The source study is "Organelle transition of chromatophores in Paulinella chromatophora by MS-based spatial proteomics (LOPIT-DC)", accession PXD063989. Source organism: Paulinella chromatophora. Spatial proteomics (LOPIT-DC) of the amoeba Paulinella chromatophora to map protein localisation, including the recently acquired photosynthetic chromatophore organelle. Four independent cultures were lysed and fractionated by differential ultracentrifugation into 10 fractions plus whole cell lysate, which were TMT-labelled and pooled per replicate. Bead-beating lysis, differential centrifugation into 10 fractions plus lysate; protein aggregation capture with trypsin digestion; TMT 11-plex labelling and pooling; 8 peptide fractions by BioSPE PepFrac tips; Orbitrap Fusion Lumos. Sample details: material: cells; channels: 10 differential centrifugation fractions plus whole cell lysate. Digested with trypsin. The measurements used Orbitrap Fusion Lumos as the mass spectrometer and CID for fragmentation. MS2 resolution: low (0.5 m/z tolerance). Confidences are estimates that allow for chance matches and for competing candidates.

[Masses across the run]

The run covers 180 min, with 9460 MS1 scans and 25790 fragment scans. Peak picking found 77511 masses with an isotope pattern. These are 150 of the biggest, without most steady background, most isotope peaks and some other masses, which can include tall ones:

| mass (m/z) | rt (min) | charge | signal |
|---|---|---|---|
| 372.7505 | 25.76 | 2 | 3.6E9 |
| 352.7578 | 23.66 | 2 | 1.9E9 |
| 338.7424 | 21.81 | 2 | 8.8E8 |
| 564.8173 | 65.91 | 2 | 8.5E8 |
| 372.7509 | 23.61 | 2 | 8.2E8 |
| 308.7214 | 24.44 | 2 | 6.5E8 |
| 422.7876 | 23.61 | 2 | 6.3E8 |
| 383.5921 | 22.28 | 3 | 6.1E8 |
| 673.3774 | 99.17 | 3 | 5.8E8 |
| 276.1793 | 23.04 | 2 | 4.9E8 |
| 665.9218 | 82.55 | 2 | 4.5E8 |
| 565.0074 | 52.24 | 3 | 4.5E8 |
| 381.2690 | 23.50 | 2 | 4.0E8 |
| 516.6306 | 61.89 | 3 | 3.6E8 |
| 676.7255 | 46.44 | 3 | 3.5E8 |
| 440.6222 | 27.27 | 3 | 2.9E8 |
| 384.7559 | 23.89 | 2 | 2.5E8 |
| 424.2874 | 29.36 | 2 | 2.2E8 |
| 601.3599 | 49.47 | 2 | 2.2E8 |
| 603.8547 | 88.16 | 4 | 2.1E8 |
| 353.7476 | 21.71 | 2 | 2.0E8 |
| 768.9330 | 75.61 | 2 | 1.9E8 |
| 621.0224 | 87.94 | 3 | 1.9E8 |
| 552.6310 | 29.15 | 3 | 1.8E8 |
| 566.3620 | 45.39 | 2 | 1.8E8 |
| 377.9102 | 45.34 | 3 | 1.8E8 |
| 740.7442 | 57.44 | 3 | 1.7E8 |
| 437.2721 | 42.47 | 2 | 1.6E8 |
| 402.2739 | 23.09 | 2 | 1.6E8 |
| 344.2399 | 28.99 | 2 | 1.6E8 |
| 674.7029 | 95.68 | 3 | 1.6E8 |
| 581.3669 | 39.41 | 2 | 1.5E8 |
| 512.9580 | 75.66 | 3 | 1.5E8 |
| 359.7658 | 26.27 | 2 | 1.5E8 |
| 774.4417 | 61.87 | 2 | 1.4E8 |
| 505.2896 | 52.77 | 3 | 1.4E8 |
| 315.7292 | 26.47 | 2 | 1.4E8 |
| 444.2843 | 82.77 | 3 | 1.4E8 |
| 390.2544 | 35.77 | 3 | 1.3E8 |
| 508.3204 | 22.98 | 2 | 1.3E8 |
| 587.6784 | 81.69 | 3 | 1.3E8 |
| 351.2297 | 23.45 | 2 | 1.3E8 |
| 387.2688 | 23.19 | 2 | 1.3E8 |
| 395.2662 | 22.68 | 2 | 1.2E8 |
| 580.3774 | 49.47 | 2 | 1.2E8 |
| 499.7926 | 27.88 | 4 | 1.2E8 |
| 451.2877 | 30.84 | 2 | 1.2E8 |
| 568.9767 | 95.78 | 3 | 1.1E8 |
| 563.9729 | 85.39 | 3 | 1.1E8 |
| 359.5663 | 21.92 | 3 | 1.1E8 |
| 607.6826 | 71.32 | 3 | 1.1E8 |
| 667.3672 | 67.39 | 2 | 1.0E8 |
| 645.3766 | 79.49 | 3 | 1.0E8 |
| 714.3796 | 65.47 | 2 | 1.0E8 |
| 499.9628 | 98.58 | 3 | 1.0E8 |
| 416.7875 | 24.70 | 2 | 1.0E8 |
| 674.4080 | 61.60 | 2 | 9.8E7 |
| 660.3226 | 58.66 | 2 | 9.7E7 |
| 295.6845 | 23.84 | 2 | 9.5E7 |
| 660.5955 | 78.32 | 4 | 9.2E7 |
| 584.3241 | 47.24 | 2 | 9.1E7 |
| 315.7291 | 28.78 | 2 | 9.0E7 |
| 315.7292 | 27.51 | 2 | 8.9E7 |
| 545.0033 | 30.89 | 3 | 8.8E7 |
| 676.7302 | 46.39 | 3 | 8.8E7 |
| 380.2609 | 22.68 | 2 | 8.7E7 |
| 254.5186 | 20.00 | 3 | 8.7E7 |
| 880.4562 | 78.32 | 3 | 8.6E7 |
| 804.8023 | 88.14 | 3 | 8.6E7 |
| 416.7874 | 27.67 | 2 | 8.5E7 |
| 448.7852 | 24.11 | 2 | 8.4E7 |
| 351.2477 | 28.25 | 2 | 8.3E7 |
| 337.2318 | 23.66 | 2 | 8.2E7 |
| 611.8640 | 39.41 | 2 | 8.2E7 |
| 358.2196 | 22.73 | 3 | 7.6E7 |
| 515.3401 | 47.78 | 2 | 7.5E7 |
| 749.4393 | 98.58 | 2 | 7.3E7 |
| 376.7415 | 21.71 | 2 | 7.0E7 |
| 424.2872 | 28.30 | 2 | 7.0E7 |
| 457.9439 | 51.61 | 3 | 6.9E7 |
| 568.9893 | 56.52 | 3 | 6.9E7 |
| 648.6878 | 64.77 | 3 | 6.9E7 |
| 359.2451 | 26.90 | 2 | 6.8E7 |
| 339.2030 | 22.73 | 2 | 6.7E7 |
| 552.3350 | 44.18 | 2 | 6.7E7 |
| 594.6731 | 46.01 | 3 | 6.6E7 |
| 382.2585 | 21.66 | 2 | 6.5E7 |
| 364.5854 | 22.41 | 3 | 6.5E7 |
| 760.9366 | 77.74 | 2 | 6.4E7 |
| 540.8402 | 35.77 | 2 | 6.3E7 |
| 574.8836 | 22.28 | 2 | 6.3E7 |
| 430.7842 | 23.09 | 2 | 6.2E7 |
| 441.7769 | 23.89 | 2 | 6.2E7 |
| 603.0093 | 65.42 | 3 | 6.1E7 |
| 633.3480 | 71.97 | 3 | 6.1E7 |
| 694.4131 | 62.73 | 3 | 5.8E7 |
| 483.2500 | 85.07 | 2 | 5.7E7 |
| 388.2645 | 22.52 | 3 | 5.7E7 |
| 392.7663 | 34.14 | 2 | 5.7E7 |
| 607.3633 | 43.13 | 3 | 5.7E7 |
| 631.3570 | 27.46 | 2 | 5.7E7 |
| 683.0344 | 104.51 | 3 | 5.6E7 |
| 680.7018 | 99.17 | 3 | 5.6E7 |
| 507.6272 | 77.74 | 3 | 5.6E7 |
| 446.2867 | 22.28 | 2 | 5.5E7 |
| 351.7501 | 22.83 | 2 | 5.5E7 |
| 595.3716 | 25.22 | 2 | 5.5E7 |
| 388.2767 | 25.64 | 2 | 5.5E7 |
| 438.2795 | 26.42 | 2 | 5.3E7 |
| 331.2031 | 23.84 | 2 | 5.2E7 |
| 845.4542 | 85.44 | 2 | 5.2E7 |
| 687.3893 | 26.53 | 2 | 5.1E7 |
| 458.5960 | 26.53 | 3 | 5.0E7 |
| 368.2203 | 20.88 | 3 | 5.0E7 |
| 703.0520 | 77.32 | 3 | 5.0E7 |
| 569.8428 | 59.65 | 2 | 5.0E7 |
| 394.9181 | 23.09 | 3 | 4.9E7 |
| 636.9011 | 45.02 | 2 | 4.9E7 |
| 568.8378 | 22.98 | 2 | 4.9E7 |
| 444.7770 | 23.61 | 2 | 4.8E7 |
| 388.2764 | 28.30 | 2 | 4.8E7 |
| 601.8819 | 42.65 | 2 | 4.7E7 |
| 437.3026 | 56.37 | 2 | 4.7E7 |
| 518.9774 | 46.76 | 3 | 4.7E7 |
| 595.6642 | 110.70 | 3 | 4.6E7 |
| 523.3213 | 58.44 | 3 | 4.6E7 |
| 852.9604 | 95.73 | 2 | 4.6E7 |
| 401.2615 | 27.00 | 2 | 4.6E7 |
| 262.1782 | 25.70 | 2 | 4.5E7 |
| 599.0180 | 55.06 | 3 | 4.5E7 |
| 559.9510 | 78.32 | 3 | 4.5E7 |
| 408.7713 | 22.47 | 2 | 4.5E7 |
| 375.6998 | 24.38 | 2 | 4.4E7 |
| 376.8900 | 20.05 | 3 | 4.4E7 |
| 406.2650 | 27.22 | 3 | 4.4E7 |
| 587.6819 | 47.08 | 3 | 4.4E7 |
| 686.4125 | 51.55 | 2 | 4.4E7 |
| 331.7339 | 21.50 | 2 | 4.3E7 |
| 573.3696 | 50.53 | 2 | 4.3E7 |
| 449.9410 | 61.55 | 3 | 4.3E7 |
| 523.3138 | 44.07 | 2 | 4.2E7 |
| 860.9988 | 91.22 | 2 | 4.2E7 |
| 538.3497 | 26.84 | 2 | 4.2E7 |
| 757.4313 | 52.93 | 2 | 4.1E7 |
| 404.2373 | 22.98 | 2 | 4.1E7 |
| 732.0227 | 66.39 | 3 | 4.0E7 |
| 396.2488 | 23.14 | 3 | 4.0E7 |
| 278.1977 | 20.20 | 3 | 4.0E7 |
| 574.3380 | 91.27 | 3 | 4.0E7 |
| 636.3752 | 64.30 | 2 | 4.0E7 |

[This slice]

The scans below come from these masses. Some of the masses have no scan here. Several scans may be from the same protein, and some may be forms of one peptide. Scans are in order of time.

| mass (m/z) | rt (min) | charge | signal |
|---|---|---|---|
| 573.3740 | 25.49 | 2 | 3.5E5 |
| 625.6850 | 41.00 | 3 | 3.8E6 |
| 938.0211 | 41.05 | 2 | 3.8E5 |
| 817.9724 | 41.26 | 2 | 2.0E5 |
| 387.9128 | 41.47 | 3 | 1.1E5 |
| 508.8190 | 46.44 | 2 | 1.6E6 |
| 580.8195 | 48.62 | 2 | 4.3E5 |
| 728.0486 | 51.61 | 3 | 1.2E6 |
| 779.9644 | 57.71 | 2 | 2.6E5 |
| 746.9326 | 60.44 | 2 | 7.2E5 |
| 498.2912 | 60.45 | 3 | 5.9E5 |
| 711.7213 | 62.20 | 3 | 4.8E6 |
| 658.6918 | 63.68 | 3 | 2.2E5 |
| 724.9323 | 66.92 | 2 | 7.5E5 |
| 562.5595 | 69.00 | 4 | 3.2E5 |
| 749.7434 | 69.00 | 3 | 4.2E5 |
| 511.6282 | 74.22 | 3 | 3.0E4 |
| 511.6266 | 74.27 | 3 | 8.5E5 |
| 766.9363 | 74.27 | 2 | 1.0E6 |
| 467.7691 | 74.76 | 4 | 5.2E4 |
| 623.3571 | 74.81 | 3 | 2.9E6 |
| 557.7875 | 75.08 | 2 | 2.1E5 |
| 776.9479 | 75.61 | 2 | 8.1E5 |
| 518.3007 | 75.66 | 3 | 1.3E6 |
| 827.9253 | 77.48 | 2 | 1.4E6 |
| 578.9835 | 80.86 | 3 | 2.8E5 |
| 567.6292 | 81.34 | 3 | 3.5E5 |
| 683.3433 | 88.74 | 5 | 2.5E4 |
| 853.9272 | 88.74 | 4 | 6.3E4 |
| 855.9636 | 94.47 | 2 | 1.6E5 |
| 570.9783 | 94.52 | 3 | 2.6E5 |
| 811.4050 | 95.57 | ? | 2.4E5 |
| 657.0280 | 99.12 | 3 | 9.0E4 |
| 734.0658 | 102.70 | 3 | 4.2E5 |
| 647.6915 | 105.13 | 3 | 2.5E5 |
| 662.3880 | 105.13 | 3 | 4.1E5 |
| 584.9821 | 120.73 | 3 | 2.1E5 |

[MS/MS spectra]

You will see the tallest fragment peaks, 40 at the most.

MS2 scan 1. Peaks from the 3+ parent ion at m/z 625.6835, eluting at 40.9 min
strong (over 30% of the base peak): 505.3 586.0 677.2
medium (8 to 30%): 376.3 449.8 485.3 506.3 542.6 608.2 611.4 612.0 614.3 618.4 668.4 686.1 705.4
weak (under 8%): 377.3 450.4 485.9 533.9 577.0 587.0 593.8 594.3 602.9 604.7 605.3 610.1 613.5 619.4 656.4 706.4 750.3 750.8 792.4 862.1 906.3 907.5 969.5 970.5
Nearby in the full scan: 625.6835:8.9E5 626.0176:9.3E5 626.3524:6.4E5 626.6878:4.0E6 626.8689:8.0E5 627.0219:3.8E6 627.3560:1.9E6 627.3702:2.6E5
Interpreted peaks: 376.3 = y1, 377.3 = y1 M+1, 449.8 = b6++, 485.3 = b7++, 505.3 = y2, 506.3 = y2 M+1, 542.6 = b8++, 586.0 = b9++, 618.4 = y3, 619.4 = y3 M+1, 656.4 = b4, 677.2 = b11-H2O++, 686.1 = b11++, 705.4 = y4, 706.4 = y4 M+1, 792.4 = y5, 969.5 = b7, 970.5 = b7 M+1
ID: (tmt)-QNIANQANSSIEK(tmt) - 0.99

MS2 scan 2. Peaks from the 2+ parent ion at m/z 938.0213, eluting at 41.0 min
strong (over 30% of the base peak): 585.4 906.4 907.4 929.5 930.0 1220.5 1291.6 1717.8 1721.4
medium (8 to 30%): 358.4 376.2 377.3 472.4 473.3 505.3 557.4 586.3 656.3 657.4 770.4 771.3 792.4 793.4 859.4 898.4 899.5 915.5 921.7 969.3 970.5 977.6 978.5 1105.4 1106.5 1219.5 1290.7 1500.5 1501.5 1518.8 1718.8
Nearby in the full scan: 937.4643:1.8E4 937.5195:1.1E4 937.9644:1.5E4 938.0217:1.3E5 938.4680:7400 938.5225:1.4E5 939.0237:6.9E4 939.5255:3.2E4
The same neutral mass as scan 1, at another charge and at about the same time. Recurring here: that scan's b4, y1, y2 and y5.
Interpreted peaks: 376.2 = y1, 472.4 = b2, 505.3 = y2, 557.4 = a3, 585.4 = b3, 656.3 = b4, 770.4 = b5, 792.4 = y5, 898.4 = b6, 906.4 = y6, 907.4 = y6 M+1, 929.5 = prec-H2O++, 930.0 = prec-NH3++, 977.6 = y7, 1219.5 = y9, 1290.7 = y10
ID: (tmt)-QNIANQANSSIEK(tmt) - 0.99

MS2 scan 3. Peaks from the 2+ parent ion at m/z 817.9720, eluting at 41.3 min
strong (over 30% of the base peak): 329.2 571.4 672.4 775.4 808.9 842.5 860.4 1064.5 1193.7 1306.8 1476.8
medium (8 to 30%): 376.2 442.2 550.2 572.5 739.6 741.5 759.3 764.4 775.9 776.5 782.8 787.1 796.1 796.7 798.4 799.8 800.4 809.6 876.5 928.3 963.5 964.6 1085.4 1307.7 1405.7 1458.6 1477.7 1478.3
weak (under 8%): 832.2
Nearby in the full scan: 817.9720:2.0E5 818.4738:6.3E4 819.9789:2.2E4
Interpreted peaks: 329.2 = b1, 376.2 = y1, 442.2 = b2, 550.2 = y3, 571.4 = b3, 572.5 = b3 M+1, 672.4 = b4, 741.5 = b5-H2O, 759.3 = b5, 775.4 = y5, 808.9 = prec-H2O++, 832.2 = a6, 842.5 = b6-H2O, 860.4 = b6, 876.5 = y6, 963.5 = y7, 964.6 = y7 M+1, 1064.5 = y8, 1085.4 = b8, 1193.7 = y9, 1306.8 = y10, 1307.7 = y10 M+1
ID: (tmt)-VIETSTPQSSK(tmt) - 0.99

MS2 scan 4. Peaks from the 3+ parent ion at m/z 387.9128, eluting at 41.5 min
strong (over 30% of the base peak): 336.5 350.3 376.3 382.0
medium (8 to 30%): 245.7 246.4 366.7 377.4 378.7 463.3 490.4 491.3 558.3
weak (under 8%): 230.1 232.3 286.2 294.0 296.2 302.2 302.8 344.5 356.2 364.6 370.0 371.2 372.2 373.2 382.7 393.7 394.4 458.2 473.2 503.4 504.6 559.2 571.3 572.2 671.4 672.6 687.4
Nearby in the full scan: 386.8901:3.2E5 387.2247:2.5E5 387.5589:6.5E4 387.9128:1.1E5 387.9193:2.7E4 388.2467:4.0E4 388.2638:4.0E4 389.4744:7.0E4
Interpreted peaks: 245.7 = b2++, 246.4 = y2, 336.5 = y6++, 382.0 = prec-H2O+++, 490.4 = b2
ID: (tmt)-M(ox)ITLVIAR - 0.45

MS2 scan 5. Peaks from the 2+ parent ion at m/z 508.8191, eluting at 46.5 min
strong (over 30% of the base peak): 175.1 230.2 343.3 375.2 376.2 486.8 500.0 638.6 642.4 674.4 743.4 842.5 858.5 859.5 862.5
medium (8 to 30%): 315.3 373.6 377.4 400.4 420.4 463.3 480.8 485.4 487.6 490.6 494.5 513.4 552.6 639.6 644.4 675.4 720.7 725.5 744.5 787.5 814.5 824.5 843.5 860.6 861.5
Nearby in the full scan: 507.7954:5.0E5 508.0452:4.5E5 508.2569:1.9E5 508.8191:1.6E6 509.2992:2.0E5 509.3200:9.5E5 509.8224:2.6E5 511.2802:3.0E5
Interpreted peaks: 175.1 = y1, 315.3 = a1, 343.3 = b1, 375.2 = y3, 376.2 = y3 M+1, 400.4 = b2, 485.4 = a3, 500.0 = prec-H2O++, 513.4 = b3, 642.4 = b4, 674.4 = y6, 675.4 = y6 M+1, 725.5 = b5-H2O, 743.4 = b5, 744.5 = b5 M+1, 824.5 = b6-H2O, 842.5 = b6, 843.5 = b6 M+1
ID: (tmt)-IGIETVR - 0.75

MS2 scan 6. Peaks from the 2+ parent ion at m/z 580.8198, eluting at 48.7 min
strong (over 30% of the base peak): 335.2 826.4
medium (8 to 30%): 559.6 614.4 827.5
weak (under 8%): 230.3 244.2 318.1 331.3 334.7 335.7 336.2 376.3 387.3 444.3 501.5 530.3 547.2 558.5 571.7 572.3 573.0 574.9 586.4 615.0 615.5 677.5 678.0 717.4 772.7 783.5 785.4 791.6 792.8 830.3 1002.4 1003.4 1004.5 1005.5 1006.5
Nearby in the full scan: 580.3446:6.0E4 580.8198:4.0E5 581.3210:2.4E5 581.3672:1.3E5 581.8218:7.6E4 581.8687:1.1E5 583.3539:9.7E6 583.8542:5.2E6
Interpreted peaks: 318.1 = y2-NH3, 331.3 = b1, 335.2 = y2, 444.3 = b2, 501.5 = b3, 530.3 = y4-NH3, 547.2 = y4, 614.4 = b4, 717.4 = y6, 826.4 = b6, 827.5 = b6 M+1, 830.3 = y7
ID: (tmt)-TIGLPDC(cam)R - 0.70

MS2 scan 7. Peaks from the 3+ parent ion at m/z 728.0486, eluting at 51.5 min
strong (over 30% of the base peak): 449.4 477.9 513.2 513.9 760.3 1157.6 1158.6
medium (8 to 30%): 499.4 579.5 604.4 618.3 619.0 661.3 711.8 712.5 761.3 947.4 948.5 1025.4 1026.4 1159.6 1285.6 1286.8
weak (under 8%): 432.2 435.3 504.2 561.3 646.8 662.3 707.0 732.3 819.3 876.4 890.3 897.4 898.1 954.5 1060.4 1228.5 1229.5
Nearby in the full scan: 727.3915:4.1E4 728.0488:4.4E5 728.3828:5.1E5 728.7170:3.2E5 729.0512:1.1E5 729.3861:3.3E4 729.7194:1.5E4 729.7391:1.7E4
Interpreted peaks: 432.2 = b2, 449.4 = b7++, 477.9 = b8++, 513.2 = b9++, 561.3 = y5, 579.5 = y11++, 618.3 = b11++, 646.8 = b12++, 661.3 = b5, 662.3 = b5 M+1, 711.8 = y14++, 732.3 = a6, 760.3 = b6, 819.3 = y7, 876.4 = y18++, 890.3 = y8, 947.4 = y9, 948.5 = y9 M+1, 954.5 = b8, 1025.4 = b9, 1026.4 = b9 M+1, 1060.4 = y10, 1157.6 = y11, 1158.6 = y11 M+1, 1228.5 = y12, 1229.5 = y12 M+1, 1285.6 = y13, 1286.8 = y13 M+1
ID: (tmt)-SDTAGVHGAPLGAEETALTR - 0.99

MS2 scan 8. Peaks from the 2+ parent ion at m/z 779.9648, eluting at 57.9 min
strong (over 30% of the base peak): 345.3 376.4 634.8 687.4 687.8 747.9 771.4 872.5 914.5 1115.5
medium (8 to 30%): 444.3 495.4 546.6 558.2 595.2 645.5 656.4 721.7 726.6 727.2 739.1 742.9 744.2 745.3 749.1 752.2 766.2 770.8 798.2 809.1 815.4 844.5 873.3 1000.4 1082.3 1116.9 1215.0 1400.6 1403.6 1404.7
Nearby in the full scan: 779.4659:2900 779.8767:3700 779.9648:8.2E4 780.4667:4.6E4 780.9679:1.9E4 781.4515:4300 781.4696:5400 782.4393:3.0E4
Interpreted peaks: 345.3 = b1, 376.4 = y1, 444.3 = b2, 558.2 = b3, 645.5 = b4, 687.4 = y4, 744.2 = b5, 771.4 = prec-H2O++, 815.4 = y5, 872.5 = b6, 873.3 = b6 M+1, 914.5 = y6, 1115.5 = y8
ID: (tmt)-DVNSVQPLTK(tmt) - 0.99

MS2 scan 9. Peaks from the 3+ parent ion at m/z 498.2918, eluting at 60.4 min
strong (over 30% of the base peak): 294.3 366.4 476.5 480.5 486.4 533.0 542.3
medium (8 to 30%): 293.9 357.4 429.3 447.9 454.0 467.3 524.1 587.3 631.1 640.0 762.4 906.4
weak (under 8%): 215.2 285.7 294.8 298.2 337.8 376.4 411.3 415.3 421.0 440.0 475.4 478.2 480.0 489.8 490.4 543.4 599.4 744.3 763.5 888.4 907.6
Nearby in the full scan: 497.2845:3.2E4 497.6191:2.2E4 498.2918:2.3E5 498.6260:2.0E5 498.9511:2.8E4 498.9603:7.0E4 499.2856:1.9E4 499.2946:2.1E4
Interpreted peaks: 215.2 = b2, 294.3 = y3++, 298.2 = b3-H2O, 337.8 = y4++, 366.4 = y5++, 376.4 = y1, 411.3 = b4-H2O, 429.3 = b4, 447.9 = y6++, 454.0 = b9++, 467.3 = y7-H2O++, 476.5 = y7++, 490.4 = y2, 533.0 = y8++, 542.3 = b5, 543.4 = b5 M+1, 587.3 = y3, 599.4 = b6, 640.0 = y10++, 762.4 = b7, 763.5 = b7 M+1, 906.4 = b9, 907.6 = b9 M+1
ID: ITTIIGYGSPNK(tmt) - 0.99

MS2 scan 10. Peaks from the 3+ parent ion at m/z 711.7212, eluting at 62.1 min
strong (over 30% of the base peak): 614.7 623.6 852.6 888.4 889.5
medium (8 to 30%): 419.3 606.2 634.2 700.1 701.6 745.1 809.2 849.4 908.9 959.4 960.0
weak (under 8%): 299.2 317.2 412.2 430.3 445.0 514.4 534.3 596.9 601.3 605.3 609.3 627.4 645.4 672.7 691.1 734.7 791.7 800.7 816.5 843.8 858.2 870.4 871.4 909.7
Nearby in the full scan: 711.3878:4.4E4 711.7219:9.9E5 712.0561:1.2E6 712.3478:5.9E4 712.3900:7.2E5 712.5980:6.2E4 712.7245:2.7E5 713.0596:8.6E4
Interpreted peaks: 299.2 = b3-H2O, 317.2 = b3, 412.2 = b4-H2O, 419.3 = y3, 430.3 = b4, 534.3 = y4, 623.6 = y9++ or b10++, 627.4 = b6-H2O, 634.2 = y16-H2O+++, 645.4 = b6, 701.6 = y11++, 745.1 = y12++, 809.2 = y13++, 849.4 = b15-H2O++ or b15-NH3++, 852.6 = y14++, 858.2 = b15++, 888.4 = y8 or b9, 908.9 = y15++, 960.0 = y16++
ID: TNTISQSGVK(tmt)PGSIDPFR - 0.99

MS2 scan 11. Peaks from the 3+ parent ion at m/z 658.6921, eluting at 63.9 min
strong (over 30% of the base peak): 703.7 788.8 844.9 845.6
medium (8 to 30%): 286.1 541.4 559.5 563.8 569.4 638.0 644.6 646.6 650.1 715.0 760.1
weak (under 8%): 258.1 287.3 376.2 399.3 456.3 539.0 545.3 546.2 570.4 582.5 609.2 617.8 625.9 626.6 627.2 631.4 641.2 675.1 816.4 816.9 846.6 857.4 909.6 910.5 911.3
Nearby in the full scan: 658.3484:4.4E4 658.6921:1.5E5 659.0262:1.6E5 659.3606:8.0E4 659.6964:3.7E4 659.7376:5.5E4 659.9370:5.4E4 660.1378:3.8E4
Interpreted peaks: 258.1 = a2, 286.1 = b2, 399.3 = b3, 456.3 = b4, 539.0 = y7++, 541.4 = b11-H2O++ or a5, 563.8 = y14+++, 569.4 = b5, 570.4 = b5 M+1, 582.5 = y8++, 617.8 = y9++, 675.1 = y10++, 703.7 = y11++, 760.1 = y12++, 788.8 = y13++, 844.9 = y14++
ID: VWLGLGNASSNDDK(tmt)IR - 0.99

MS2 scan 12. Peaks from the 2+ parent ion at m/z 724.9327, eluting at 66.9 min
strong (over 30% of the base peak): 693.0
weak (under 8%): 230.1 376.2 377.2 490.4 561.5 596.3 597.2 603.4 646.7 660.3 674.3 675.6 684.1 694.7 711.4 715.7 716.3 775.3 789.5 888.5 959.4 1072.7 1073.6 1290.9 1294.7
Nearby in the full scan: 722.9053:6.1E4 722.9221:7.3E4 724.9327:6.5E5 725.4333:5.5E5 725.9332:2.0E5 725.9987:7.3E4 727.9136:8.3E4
Interpreted peaks: 376.2 = y1, 603.4 = y3, 674.3 = y4, 775.3 = b5
ID: (tmt)-M(ox)LAVDAINK(tmt) - 0.99

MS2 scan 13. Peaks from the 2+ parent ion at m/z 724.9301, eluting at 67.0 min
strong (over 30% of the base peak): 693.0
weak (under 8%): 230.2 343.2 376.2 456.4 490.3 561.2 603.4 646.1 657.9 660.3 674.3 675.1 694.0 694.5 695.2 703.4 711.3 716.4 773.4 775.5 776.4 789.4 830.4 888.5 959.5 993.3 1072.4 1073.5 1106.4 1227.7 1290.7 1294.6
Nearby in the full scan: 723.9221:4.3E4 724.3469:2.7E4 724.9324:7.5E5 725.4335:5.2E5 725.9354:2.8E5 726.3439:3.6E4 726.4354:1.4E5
The same precursor as scan 12 and at about the same time. Shared peaks include that scan's b5, y1 and y4.
Interpreted peaks: 376.2 = y1, 660.3 = b4, 674.3 = y4, 675.1 = y4 M+1, 775.5 = b5, 776.4 = b5 M+1, 789.4 = y5, 888.5 = y6
ID: (tmt)-M(ox)LAVDAINK(tmt) - 0.90

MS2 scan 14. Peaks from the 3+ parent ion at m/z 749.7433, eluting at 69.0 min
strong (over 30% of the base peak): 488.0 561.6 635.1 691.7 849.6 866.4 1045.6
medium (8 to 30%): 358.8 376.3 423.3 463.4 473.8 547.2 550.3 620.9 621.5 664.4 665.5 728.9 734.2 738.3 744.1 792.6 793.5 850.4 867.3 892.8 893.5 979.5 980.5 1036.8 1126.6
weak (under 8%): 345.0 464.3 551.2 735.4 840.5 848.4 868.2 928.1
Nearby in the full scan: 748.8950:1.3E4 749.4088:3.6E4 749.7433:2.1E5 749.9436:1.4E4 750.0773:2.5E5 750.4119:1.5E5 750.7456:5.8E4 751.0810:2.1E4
Interpreted peaks: 358.8 = b2++, 376.3 = y1, 423.3 = b3++, 463.4 = y2, 464.3 = y2 M+1, 488.0 = b4++, 550.3 = y3, 551.2 = y3 M+1, 561.6 = b5++, 635.1 = b6++, 664.4 = y4, 665.5 = y4 M+1, 691.7 = b7++, 744.1 = prec-H2O+++, 792.6 = b9++, 840.5 = b10-H2O++, 848.4 = y6-H2O, 849.6 = b10++, 866.4 = y6, 867.3 = y6 M+1, 892.8 = b11++, 979.5 = y7, 980.5 = y7 M+1, 1126.6 = y8
ID: (tmt)-K(tmt)EEEFFLDSNSSK(tmt) - 0.99

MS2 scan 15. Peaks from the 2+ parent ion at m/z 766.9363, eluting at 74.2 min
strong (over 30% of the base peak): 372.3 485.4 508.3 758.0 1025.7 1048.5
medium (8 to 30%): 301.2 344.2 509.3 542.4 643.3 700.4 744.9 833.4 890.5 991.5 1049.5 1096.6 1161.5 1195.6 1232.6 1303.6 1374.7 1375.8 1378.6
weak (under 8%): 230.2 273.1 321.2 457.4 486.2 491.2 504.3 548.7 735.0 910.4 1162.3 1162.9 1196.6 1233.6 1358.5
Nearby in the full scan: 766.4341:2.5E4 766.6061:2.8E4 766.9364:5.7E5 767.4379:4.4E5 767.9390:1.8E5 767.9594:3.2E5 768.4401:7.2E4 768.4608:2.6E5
Interpreted peaks: 273.1 = a1, 301.2 = b1, 321.2 = y2-NH3, 344.2 = a2, 372.3 = b2, 457.4 = a3, 485.4 = b3, 491.2 = y4-NH3, 508.3 = y4, 509.3 = y4 M+1, 542.4 = b4, 643.3 = b5, 700.4 = b6, 758.0 = prec-H2O++, 833.4 = y7, 890.5 = y8, 910.4 = b8, 991.5 = y9, 1025.7 = b9, 1048.5 = y10, 1049.5 = y10 M+1, 1096.6 = b10, 1161.5 = y11, 1195.6 = b11, 1196.6 = b11 M+1, 1232.6 = y12, 1233.6 = y12 M+1, 1358.5 = b12
ID: (tmt)-AAIGTGPIDAVYR - 0.99

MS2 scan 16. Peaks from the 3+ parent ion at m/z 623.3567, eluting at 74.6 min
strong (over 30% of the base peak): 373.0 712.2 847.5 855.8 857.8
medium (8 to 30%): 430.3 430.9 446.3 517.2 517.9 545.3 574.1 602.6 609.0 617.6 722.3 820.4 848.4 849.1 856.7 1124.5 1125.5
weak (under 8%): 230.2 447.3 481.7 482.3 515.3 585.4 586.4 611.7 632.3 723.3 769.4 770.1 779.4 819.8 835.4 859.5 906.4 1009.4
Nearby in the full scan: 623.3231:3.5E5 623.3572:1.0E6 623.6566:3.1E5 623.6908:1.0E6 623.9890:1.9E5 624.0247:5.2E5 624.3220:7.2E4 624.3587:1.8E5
Interpreted peaks: 373.0 = y4++, 430.3 = y5++, 446.3 = b2, 447.3 = b2 M+1, 515.3 = y2-NH3, 517.2 = a3, 545.3 = b3 or y7++, 617.6 = prec-H2O+++, 632.3 = b4, 712.2 = y10++, 769.4 = y11++, 779.4 = b5, 847.5 = b11++, 859.5 = y5, 1009.4 = b7, 1124.5 = b8, 1125.5 = b8 M+1
ID: (tmt)-TDVSFTEDVLK(tmt)R - 0.99

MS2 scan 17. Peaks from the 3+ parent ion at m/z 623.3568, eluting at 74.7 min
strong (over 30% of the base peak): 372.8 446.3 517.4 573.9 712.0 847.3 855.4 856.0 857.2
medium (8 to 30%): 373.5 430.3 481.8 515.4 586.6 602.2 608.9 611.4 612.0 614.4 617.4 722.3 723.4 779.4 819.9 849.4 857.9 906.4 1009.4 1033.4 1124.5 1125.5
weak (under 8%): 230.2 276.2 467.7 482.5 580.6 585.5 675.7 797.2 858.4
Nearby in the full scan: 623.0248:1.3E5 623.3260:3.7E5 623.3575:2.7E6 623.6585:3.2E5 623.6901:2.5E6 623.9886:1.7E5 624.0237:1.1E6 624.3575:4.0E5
Same precursor as scan 16 and at about the same time. Shared peaks include scan 16's b2, b5, b7, b8, b11++, y4++, y5++ and y10++.
Interpreted peaks: 372.8 = y4++, 430.3 = y5++, 446.3 = b2, 515.4 = y2-NH3, 517.4 = a3, 614.4 = b4-H2O, 617.4 = prec-H2O+++, 712.0 = y10++, 779.4 = b5, 847.3 = b11++, 1009.4 = b7, 1124.5 = b8, 1125.5 = b8 M+1
ID: (tmt)-TDVSFTEDVLK(tmt)R - 0.90

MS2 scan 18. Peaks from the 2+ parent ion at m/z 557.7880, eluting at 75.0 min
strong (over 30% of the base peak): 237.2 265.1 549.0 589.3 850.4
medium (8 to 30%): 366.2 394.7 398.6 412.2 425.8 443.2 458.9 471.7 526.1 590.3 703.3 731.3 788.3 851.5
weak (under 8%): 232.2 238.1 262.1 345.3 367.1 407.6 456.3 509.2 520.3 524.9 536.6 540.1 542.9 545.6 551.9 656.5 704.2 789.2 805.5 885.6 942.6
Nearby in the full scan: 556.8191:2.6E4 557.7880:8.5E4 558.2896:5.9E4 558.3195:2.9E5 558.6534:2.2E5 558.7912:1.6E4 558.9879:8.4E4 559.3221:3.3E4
Interpreted peaks: 232.2 = y2, 237.2 = a2, 265.1 = b2, 345.3 = y3, 412.2 = b3, 425.8 = y7++, 509.2 = b4-NH3, 526.1 = b4, 549.0 = prec-H2O++, 589.3 = y5, 590.3 = y5 M+1, 703.3 = y6, 704.2 = y6 M+1, 850.4 = y7, 851.5 = y7 M+1
ID: TYFNPFLGR - 0.99

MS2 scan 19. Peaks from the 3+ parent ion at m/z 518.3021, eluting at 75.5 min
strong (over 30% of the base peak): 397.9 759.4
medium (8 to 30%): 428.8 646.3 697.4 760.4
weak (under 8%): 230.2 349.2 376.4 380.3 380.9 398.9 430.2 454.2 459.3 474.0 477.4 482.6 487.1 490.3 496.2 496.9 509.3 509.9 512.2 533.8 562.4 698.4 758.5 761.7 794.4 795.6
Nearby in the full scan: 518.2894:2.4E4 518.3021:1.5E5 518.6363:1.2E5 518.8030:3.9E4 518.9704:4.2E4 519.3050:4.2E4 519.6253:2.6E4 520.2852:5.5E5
Interpreted peaks: 380.3 = b5++, 397.9 = y8++, 428.8 = b6++, 430.2 = y4, 487.1 = y5, 562.4 = b9++, 646.3 = b4, 697.4 = y7, 698.4 = y7 M+1, 759.4 = b5, 760.4 = b5 M+1, 794.4 = y8, 795.6 = y8 M+1
ID: (tmt)-VSTELPPIGPGTR - 0.90

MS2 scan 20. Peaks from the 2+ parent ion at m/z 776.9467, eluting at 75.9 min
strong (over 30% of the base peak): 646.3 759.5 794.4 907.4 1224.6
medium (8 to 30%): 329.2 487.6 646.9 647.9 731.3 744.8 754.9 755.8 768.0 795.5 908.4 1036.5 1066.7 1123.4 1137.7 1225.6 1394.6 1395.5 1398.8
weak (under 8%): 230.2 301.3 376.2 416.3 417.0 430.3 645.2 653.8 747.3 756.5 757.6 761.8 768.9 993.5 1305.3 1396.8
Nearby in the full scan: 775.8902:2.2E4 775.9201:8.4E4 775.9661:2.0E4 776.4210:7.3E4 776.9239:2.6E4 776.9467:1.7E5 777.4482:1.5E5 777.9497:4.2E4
The same neutral mass as scan 19, in a different charge state and at about the same time. The peaks in common include that scan's b4, b5, y4 and y8.
Interpreted peaks: 301.3 = a1, 329.2 = b1, 416.3 = b2, 430.3 = y4, 646.3 = b4, 731.3 = a5, 759.5 = b5, 768.0 = prec-H2O++, 794.4 = y8, 795.5 = y8 M+1, 907.4 = y9, 908.4 = y9 M+1, 1036.5 = y10, 1066.7 = b8, 1123.4 = b9, 1137.7 = y11, 1224.6 = y12, 1225.6 = y12 M+1
ID: (tmt)-VSTELPPIGPGTR - 0.99

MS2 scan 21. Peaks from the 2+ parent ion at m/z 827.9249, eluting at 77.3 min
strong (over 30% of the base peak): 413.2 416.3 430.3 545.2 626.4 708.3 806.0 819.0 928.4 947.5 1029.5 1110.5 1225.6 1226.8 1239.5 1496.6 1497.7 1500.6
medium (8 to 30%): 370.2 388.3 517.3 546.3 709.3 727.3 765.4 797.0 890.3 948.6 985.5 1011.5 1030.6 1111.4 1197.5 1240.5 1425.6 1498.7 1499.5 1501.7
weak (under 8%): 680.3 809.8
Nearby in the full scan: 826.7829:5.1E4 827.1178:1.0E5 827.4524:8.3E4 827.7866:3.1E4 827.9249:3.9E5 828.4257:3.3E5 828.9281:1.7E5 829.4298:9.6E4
Interpreted peaks: 388.3 = a1, 413.2 = y4-NH3, 416.3 = b1, 430.3 = y4, 517.3 = a2, 545.2 = b2, 546.3 = b2 M+1, 626.4 = y6, 680.3 = a3, 708.3 = b3, 709.3 = b3 M+1, 727.3 = y7, 765.4 = b4, 819.0 = prec-H2O++, 890.3 = y8, 928.4 = b5, 947.5 = y9, 948.6 = y9 M+1, 1011.5 = b6-H2O, 1029.5 = b6, 1030.6 = b6 M+1, 1110.5 = y10, 1111.4 = y10 M+1, 1225.6 = b8, 1239.5 = y11, 1240.5 = y11 M+1
ID: (tmt)-WEYGYTPVPGTR - 0.99

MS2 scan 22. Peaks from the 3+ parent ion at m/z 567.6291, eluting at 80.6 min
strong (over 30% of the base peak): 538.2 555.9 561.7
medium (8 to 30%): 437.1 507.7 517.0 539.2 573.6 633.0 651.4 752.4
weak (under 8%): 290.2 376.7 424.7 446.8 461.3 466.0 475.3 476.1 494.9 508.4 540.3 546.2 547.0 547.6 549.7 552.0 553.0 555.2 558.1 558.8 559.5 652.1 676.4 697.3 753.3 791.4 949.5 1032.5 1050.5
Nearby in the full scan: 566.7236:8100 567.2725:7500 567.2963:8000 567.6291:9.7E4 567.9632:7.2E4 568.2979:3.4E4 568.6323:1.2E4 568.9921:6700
Interpreted peaks: 290.2 = y2, 376.7 = y6++, 424.7 = b6++, 437.1 = y3, 475.3 = b7++, 517.0 = b8-H2O++, 538.2 = y4, 539.2 = y4 M+1, 561.7 = prec-H2O+++, 573.6 = b9-H2O++, 633.0 = b10++, 651.4 = y5, 676.4 = b4, 752.4 = y6, 753.3 = y6 M+1, 791.4 = b5, 949.5 = b7, 1032.5 = b8-H2O, 1050.5 = b8
ID: (tmt)-YIGLDGTTITM(ox)DR - 0.99

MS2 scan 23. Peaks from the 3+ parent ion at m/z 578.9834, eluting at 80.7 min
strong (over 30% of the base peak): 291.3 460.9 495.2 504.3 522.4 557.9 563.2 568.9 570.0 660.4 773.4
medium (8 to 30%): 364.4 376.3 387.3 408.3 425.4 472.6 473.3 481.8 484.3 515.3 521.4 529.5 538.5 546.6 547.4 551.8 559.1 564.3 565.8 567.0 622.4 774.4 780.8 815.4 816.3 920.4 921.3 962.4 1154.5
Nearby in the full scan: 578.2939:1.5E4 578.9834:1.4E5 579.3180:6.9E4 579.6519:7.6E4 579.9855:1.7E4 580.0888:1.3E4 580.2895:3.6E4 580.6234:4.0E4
Interpreted peaks: 291.3 = y5++, 387.3 = y3, 408.3 = y7++, 460.9 = b6++, 481.8 = y8++, 484.3 = y4, 495.2 = b7-H2O++, 504.3 = b7++, 529.5 = y9-H2O++, 538.5 = y9++, 547.4 = b3, 568.9 = b8-H2O++, 660.4 = b4, 773.4 = b5, 774.4 = b5 M+1, 780.8 = b12++, 815.4 = y7, 816.3 = y7 M+1, 920.4 = b6, 921.3 = b6 M+1, 962.4 = y8, 1154.5 = b8
ID: (tmt)-TESILM(ox)SM(ox)PPLVR - 0.99

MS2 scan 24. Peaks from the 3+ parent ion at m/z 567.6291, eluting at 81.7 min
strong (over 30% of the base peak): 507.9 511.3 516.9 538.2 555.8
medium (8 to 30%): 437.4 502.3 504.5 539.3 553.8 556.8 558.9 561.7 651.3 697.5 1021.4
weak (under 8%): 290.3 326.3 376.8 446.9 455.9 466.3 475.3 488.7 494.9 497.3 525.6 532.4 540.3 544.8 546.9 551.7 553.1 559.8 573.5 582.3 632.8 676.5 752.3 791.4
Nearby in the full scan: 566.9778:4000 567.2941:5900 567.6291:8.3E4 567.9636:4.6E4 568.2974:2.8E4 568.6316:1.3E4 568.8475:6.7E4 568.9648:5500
Same precursor as scan 22. The peaks in common include that scan's b7++, b10++, y2, y3, y4, y5, y6 and y6++.
Interpreted peaks: 290.3 = y2, 326.3 = y5++, 376.8 = y6++, 437.4 = y3, 446.9 = y8-H2O++, 455.9 = y8++, 466.3 = b7-H2O++, 475.3 = b7++, 504.5 = y9-H2O++, 516.9 = b8-H2O++, 538.2 = y4, 539.3 = y4 M+1, 561.7 = prec-H2O+++, 573.5 = b9-H2O++, 582.3 = b9++, 632.8 = b10++, 651.3 = y5, 676.5 = b4, 697.5 = b11-H2O++, 752.3 = y6, 791.4 = b5
ID: (tmt)-YIGLDGTTITM(ox)DR - 0.99

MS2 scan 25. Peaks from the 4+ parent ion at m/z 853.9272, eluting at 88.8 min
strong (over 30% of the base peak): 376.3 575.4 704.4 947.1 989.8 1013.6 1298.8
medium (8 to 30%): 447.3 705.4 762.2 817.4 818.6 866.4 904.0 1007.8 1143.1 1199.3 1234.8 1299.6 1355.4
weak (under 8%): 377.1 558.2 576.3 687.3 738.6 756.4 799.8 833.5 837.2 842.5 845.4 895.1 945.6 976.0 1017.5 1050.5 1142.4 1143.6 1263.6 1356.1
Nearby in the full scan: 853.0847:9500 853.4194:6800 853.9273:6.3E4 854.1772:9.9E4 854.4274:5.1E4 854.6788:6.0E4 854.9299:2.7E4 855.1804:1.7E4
Interpreted peaks: 376.3 = y1, 377.1 = y1 M+1, 447.3 = y2, 575.4 = y3, 576.3 = y3 M+1, 704.4 = y4, 705.4 = y4 M+1, 762.2 = b20+++, 817.4 = y5, 866.4 = b24+++, 904.0 = b25+++, 945.6 = y7, 947.1 = b26+++, 989.8 = b27+++, 1017.5 = y26+++, 1050.5 = b18++, 1142.4 = b20++, 1199.3 = b21++, 1234.8 = b22++, 1298.8 = b24++, 1355.4 = b25++
ID: YEAYGWHVQHVQDGNTNVNAIAGAIEQAK(tmt) - 0.90

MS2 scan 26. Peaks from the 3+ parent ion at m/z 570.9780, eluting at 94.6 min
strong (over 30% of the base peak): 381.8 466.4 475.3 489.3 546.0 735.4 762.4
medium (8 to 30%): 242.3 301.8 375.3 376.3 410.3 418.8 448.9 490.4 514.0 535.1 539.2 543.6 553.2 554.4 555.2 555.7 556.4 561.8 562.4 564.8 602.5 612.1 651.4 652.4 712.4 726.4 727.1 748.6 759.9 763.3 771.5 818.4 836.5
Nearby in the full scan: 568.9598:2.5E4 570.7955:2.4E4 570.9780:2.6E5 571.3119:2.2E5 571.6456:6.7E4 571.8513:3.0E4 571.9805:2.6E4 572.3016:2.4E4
Interpreted peaks: 242.3 = b3, 375.3 = y3, 381.8 = y6++, 410.3 = b5, 418.8 = b9++, 466.4 = b10-H2O++, 475.3 = b10++, 489.3 = y4, 490.4 = y4 M+1, 602.5 = y5, 612.1 = b12++, 651.4 = y11++, 712.4 = b14++, 735.4 = b8 or y13++, 759.9 = b15-H2O++, 762.4 = y6, 763.3 = y6 M+1, 836.5 = b9
ID: VAAPAPLDTLC(cam)INSIR - 0.99

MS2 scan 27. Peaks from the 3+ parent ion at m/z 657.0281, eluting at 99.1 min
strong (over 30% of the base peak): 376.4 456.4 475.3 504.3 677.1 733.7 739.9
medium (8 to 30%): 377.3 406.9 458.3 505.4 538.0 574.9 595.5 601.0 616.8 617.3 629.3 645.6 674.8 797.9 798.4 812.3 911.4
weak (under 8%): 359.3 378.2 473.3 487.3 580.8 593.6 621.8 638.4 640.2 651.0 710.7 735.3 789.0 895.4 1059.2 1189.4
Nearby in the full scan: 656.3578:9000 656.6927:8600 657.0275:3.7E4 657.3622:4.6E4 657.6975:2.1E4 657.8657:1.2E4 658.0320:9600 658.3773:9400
Interpreted peaks: 376.4 = y1, 377.3 = y1 M+1, 406.9 = b5++, 456.4 = b6++, 458.3 = b2, 487.3 = y2-NH3, 504.3 = y2, 505.4 = y2 M+1, 538.0 = b7++, 595.5 = b8++, 617.3 = y3, 651.0 = prec-H2O+++, 677.1 = b9++, 733.7 = b10++, 812.3 = b5, 895.4 = y5, 911.4 = b6, 1189.4 = b8
ID: (tmt)-EVPQEVYDYLQK(tmt) - 0.99

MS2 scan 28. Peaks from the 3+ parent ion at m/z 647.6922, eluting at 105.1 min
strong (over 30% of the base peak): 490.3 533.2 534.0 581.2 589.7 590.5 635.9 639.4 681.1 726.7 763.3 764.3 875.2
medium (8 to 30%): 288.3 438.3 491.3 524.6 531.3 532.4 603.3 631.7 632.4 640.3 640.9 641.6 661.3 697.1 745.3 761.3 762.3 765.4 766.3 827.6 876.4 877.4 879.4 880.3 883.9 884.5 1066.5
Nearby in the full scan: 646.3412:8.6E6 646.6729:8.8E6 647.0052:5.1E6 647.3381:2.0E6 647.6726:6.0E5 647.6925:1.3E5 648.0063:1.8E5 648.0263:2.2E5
Interpreted peaks: 288.3 = y2, 490.3 = y4, 491.3 = y4 M+1, 533.2 = b9++, 589.7 = b10++, 603.3 = y5 or y10++, 639.4 = b5, 640.3 = b5 M+1, 726.7 = b12++, 745.3 = y6-H2O, 763.3 = y6, 764.3 = y6 M+1, 827.6 = b14++, 875.2 = b15-H2O++, 883.9 = b15++
ID: (tmt)-VAAPAPLDTLC(cam)IN(deam)SIR - 0.80

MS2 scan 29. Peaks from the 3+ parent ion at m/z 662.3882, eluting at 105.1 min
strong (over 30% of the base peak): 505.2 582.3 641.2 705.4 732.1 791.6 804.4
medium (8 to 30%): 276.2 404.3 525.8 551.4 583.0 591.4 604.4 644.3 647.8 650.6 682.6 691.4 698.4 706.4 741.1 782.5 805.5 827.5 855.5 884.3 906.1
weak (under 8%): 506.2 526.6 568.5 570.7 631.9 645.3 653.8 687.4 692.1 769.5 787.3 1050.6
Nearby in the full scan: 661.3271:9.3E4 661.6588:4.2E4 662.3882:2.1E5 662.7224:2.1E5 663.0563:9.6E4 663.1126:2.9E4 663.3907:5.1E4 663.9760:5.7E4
Interpreted peaks: 276.2 = y2, 404.3 = y3, 505.2 = y4, 506.2 = y4 M+1, 525.8 = b8-H2O++, 551.4 = y10++, 570.7 = y11-H2O++, 582.3 = b9-H2O++, 591.4 = b9++, 604.4 = y5, 631.9 = b10-H2O++, 641.2 = b10++, 644.3 = y12++, 682.6 = b11-H2O++, 687.4 = y6-H2O, 691.4 = b11++, 698.4 = b4, 705.4 = y6, 706.4 = y6 M+1, 732.1 = b12-H2O++, 741.1 = b12++, 782.5 = b13-H2O++, 787.3 = y7-NH3, 791.6 = b13++, 804.4 = y7, 805.5 = y7 M+1, 827.5 = b5, 855.5 = b14++, 906.1 = b15++, 1050.6 = b8-H2O
ID: (tmt)-ELILEGPSIVTVTQTR - 0.99

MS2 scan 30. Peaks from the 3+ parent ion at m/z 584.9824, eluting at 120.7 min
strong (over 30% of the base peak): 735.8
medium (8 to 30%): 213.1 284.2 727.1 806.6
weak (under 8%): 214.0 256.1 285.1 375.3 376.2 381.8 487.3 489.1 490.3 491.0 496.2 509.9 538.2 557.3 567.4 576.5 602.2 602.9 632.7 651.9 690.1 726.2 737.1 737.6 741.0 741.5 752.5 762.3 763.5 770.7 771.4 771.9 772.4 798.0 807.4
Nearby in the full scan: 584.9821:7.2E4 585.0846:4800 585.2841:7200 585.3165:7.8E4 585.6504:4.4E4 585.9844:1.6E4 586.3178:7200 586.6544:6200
Against scan 26, this peptide measures about 42.01 Da heavier. The peaks in common include that scan's y3, y5 and y6. Moved by the same mass: scan 26's b3 to 284.2.
Interpreted peaks: 213.1 = b2, 256.1 = a3, 284.2 = b3, 375.3 = y3, 487.3 = b10-H2O++, 602.2 = y5, 735.8 = y13++, 762.3 = y6, 763.5 = y6 M+1, 770.7 = y14++, 806.6 = y15++
ID: (ac)-VAAPAPLDTLC(cam)INSIR - 0.99

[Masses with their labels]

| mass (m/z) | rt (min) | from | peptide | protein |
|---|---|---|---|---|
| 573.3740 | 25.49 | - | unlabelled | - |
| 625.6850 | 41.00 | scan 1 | (tmt)-QNIANQANSSIEK(tmt) | Transketolase (B1X4N5) |
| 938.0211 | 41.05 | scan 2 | (tmt)-QNIANQANSSIEK(tmt) | Transketolase (B1X4N5) |
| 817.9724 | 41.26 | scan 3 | (tmt)-VIETSTPQSSK(tmt) | Uncharacterized protein (B1X3S9) |
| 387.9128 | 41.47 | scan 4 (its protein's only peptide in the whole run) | (tmt)-M(ox)ITLVIAR (only a guess) | DnaK-type molecular chaperone (A0A1S6YHI7), if the peptide is right (rests on one peptide) |
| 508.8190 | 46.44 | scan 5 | (tmt)-IGIETVR (uncertain) | chlN, if the peptide is right |
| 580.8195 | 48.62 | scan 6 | (tmt)-TIGLPDC(cam)R (uncertain) | leuA, if the peptide is right |
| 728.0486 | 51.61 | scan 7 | (tmt)-SDTAGVHGAPLGAEETALTR | Transketolase (B1X4N5) |
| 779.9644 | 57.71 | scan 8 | (tmt)-DVNSVQPLTK(tmt) | leuA |
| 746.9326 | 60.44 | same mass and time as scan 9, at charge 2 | ITTIIGYGSPNK(tmt) | Transketolase (B1X4N5) |
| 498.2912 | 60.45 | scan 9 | ITTIIGYGSPNK(tmt) | Transketolase (B1X4N5) |
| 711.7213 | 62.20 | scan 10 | TNTISQSGVK(tmt)PGSIDPFR | Uncharacterized protein (B1X3S9) |
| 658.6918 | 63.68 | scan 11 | VWLGLGNASSNDDK(tmt)IR | Uncharacterized protein (B1X3S9) |
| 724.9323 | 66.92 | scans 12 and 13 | (tmt)-M(ox)LAVDAINK(tmt) | Transketolase (B1X4N5) |
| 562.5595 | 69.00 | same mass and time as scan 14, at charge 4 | (tmt)-K(tmt)EEEFFLDSNSSK(tmt) | Uncharacterized protein (B1X3S9) |
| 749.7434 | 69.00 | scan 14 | (tmt)-K(tmt)EEEFFLDSNSSK(tmt) | Uncharacterized protein (B1X3S9) |
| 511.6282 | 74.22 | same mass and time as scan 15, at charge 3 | (tmt)-AAIGTGPIDAVYR | leuA |
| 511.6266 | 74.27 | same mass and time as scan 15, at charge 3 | (tmt)-AAIGTGPIDAVYR | leuA |
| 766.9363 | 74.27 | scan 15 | (tmt)-AAIGTGPIDAVYR | leuA |
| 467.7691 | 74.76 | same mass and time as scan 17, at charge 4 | (tmt)-TDVSFTEDVLK(tmt)R | Transketolase (B1X4N5) |
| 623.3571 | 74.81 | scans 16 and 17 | (tmt)-TDVSFTEDVLK(tmt)R | Transketolase (B1X4N5) |
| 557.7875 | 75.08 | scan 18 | TYFNPFLGR | leuA |
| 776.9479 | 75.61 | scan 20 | (tmt)-VSTELPPIGPGTR | chlN |
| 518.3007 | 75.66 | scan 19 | (tmt)-VSTELPPIGPGTR | chlN |
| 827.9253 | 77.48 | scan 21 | (tmt)-WEYGYTPVPGTR | hemF |
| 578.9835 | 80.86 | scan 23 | (tmt)-TESILM(ox)SM(ox)PPLVR | hemF |
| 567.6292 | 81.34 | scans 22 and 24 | (tmt)-YIGLDGTTITM(ox)DR | Transketolase (B1X4N5) |
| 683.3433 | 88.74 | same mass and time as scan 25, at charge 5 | YEAYGWHVQHVQDGNTNVNAIAGAIEQAK(tmt) | Transketolase (B1X4N5) |
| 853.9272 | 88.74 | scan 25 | YEAYGWHVQHVQDGNTNVNAIAGAIEQAK(tmt) | Transketolase (B1X4N5) |
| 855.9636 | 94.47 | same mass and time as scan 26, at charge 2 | VAAPAPLDTLC(cam)INSIR | Transketolase (B1X4N5) |
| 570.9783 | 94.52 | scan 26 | VAAPAPLDTLC(cam)INSIR | Transketolase (B1X4N5) |
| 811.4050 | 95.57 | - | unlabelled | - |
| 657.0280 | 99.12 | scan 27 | (tmt)-EVPQEVYDYLQK(tmt) | Transketolase (B1X4N5) |
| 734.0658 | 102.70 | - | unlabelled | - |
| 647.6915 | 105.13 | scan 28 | (tmt)-VAAPAPLDTLC(cam)IN(deam)SIR (uncertain) | Transketolase (B1X4N5), if the peptide is right |
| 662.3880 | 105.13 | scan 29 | (tmt)-ELILEGPSIVTVTQTR | 3-deoxy-7-phosphoheptulonate synthase (B1X4G2) |
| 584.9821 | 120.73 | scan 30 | (ac)-VAAPAPLDTLC(cam)INSIR | Transketolase (B1X4N5) |

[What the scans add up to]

- Scans 1, 2, 7, 9, 12, 13, 16, 17, 22, 24, 25, 26, 27 and 30: 9 peptides of Transketolase (PCC_0465, B1X4N5, Paulinella chromatophora). These scans cover residues 2-26, 199-239, 250-281, 292-303, 528-540 and 627-639 of its 669 residues. Scan 28 may belong here too.
- Scans 3, 10, 11 and 14: 4 peptides of Uncharacterized protein (PCC_0147, B1X3S9, Paulinella chromatophora). These scans cover residues 28-40, 84-99 and 146-174 of its 182 residues.
- Scans 8, 15 and 18: 3 peptides of 2-isopropylmalate synthase (leuA, B1X5H2, Paulinella chromatophora). These scans cover residues 259-277 and 439-451 of its 548 residues. Scan 6 may belong here too.
- Scans 21 and 23: 2 peptides of coproporphyrinogen oxidase (hemF, B1X526, Paulinella chromatophora). These scans cover residues 287-311 of its 342 residues.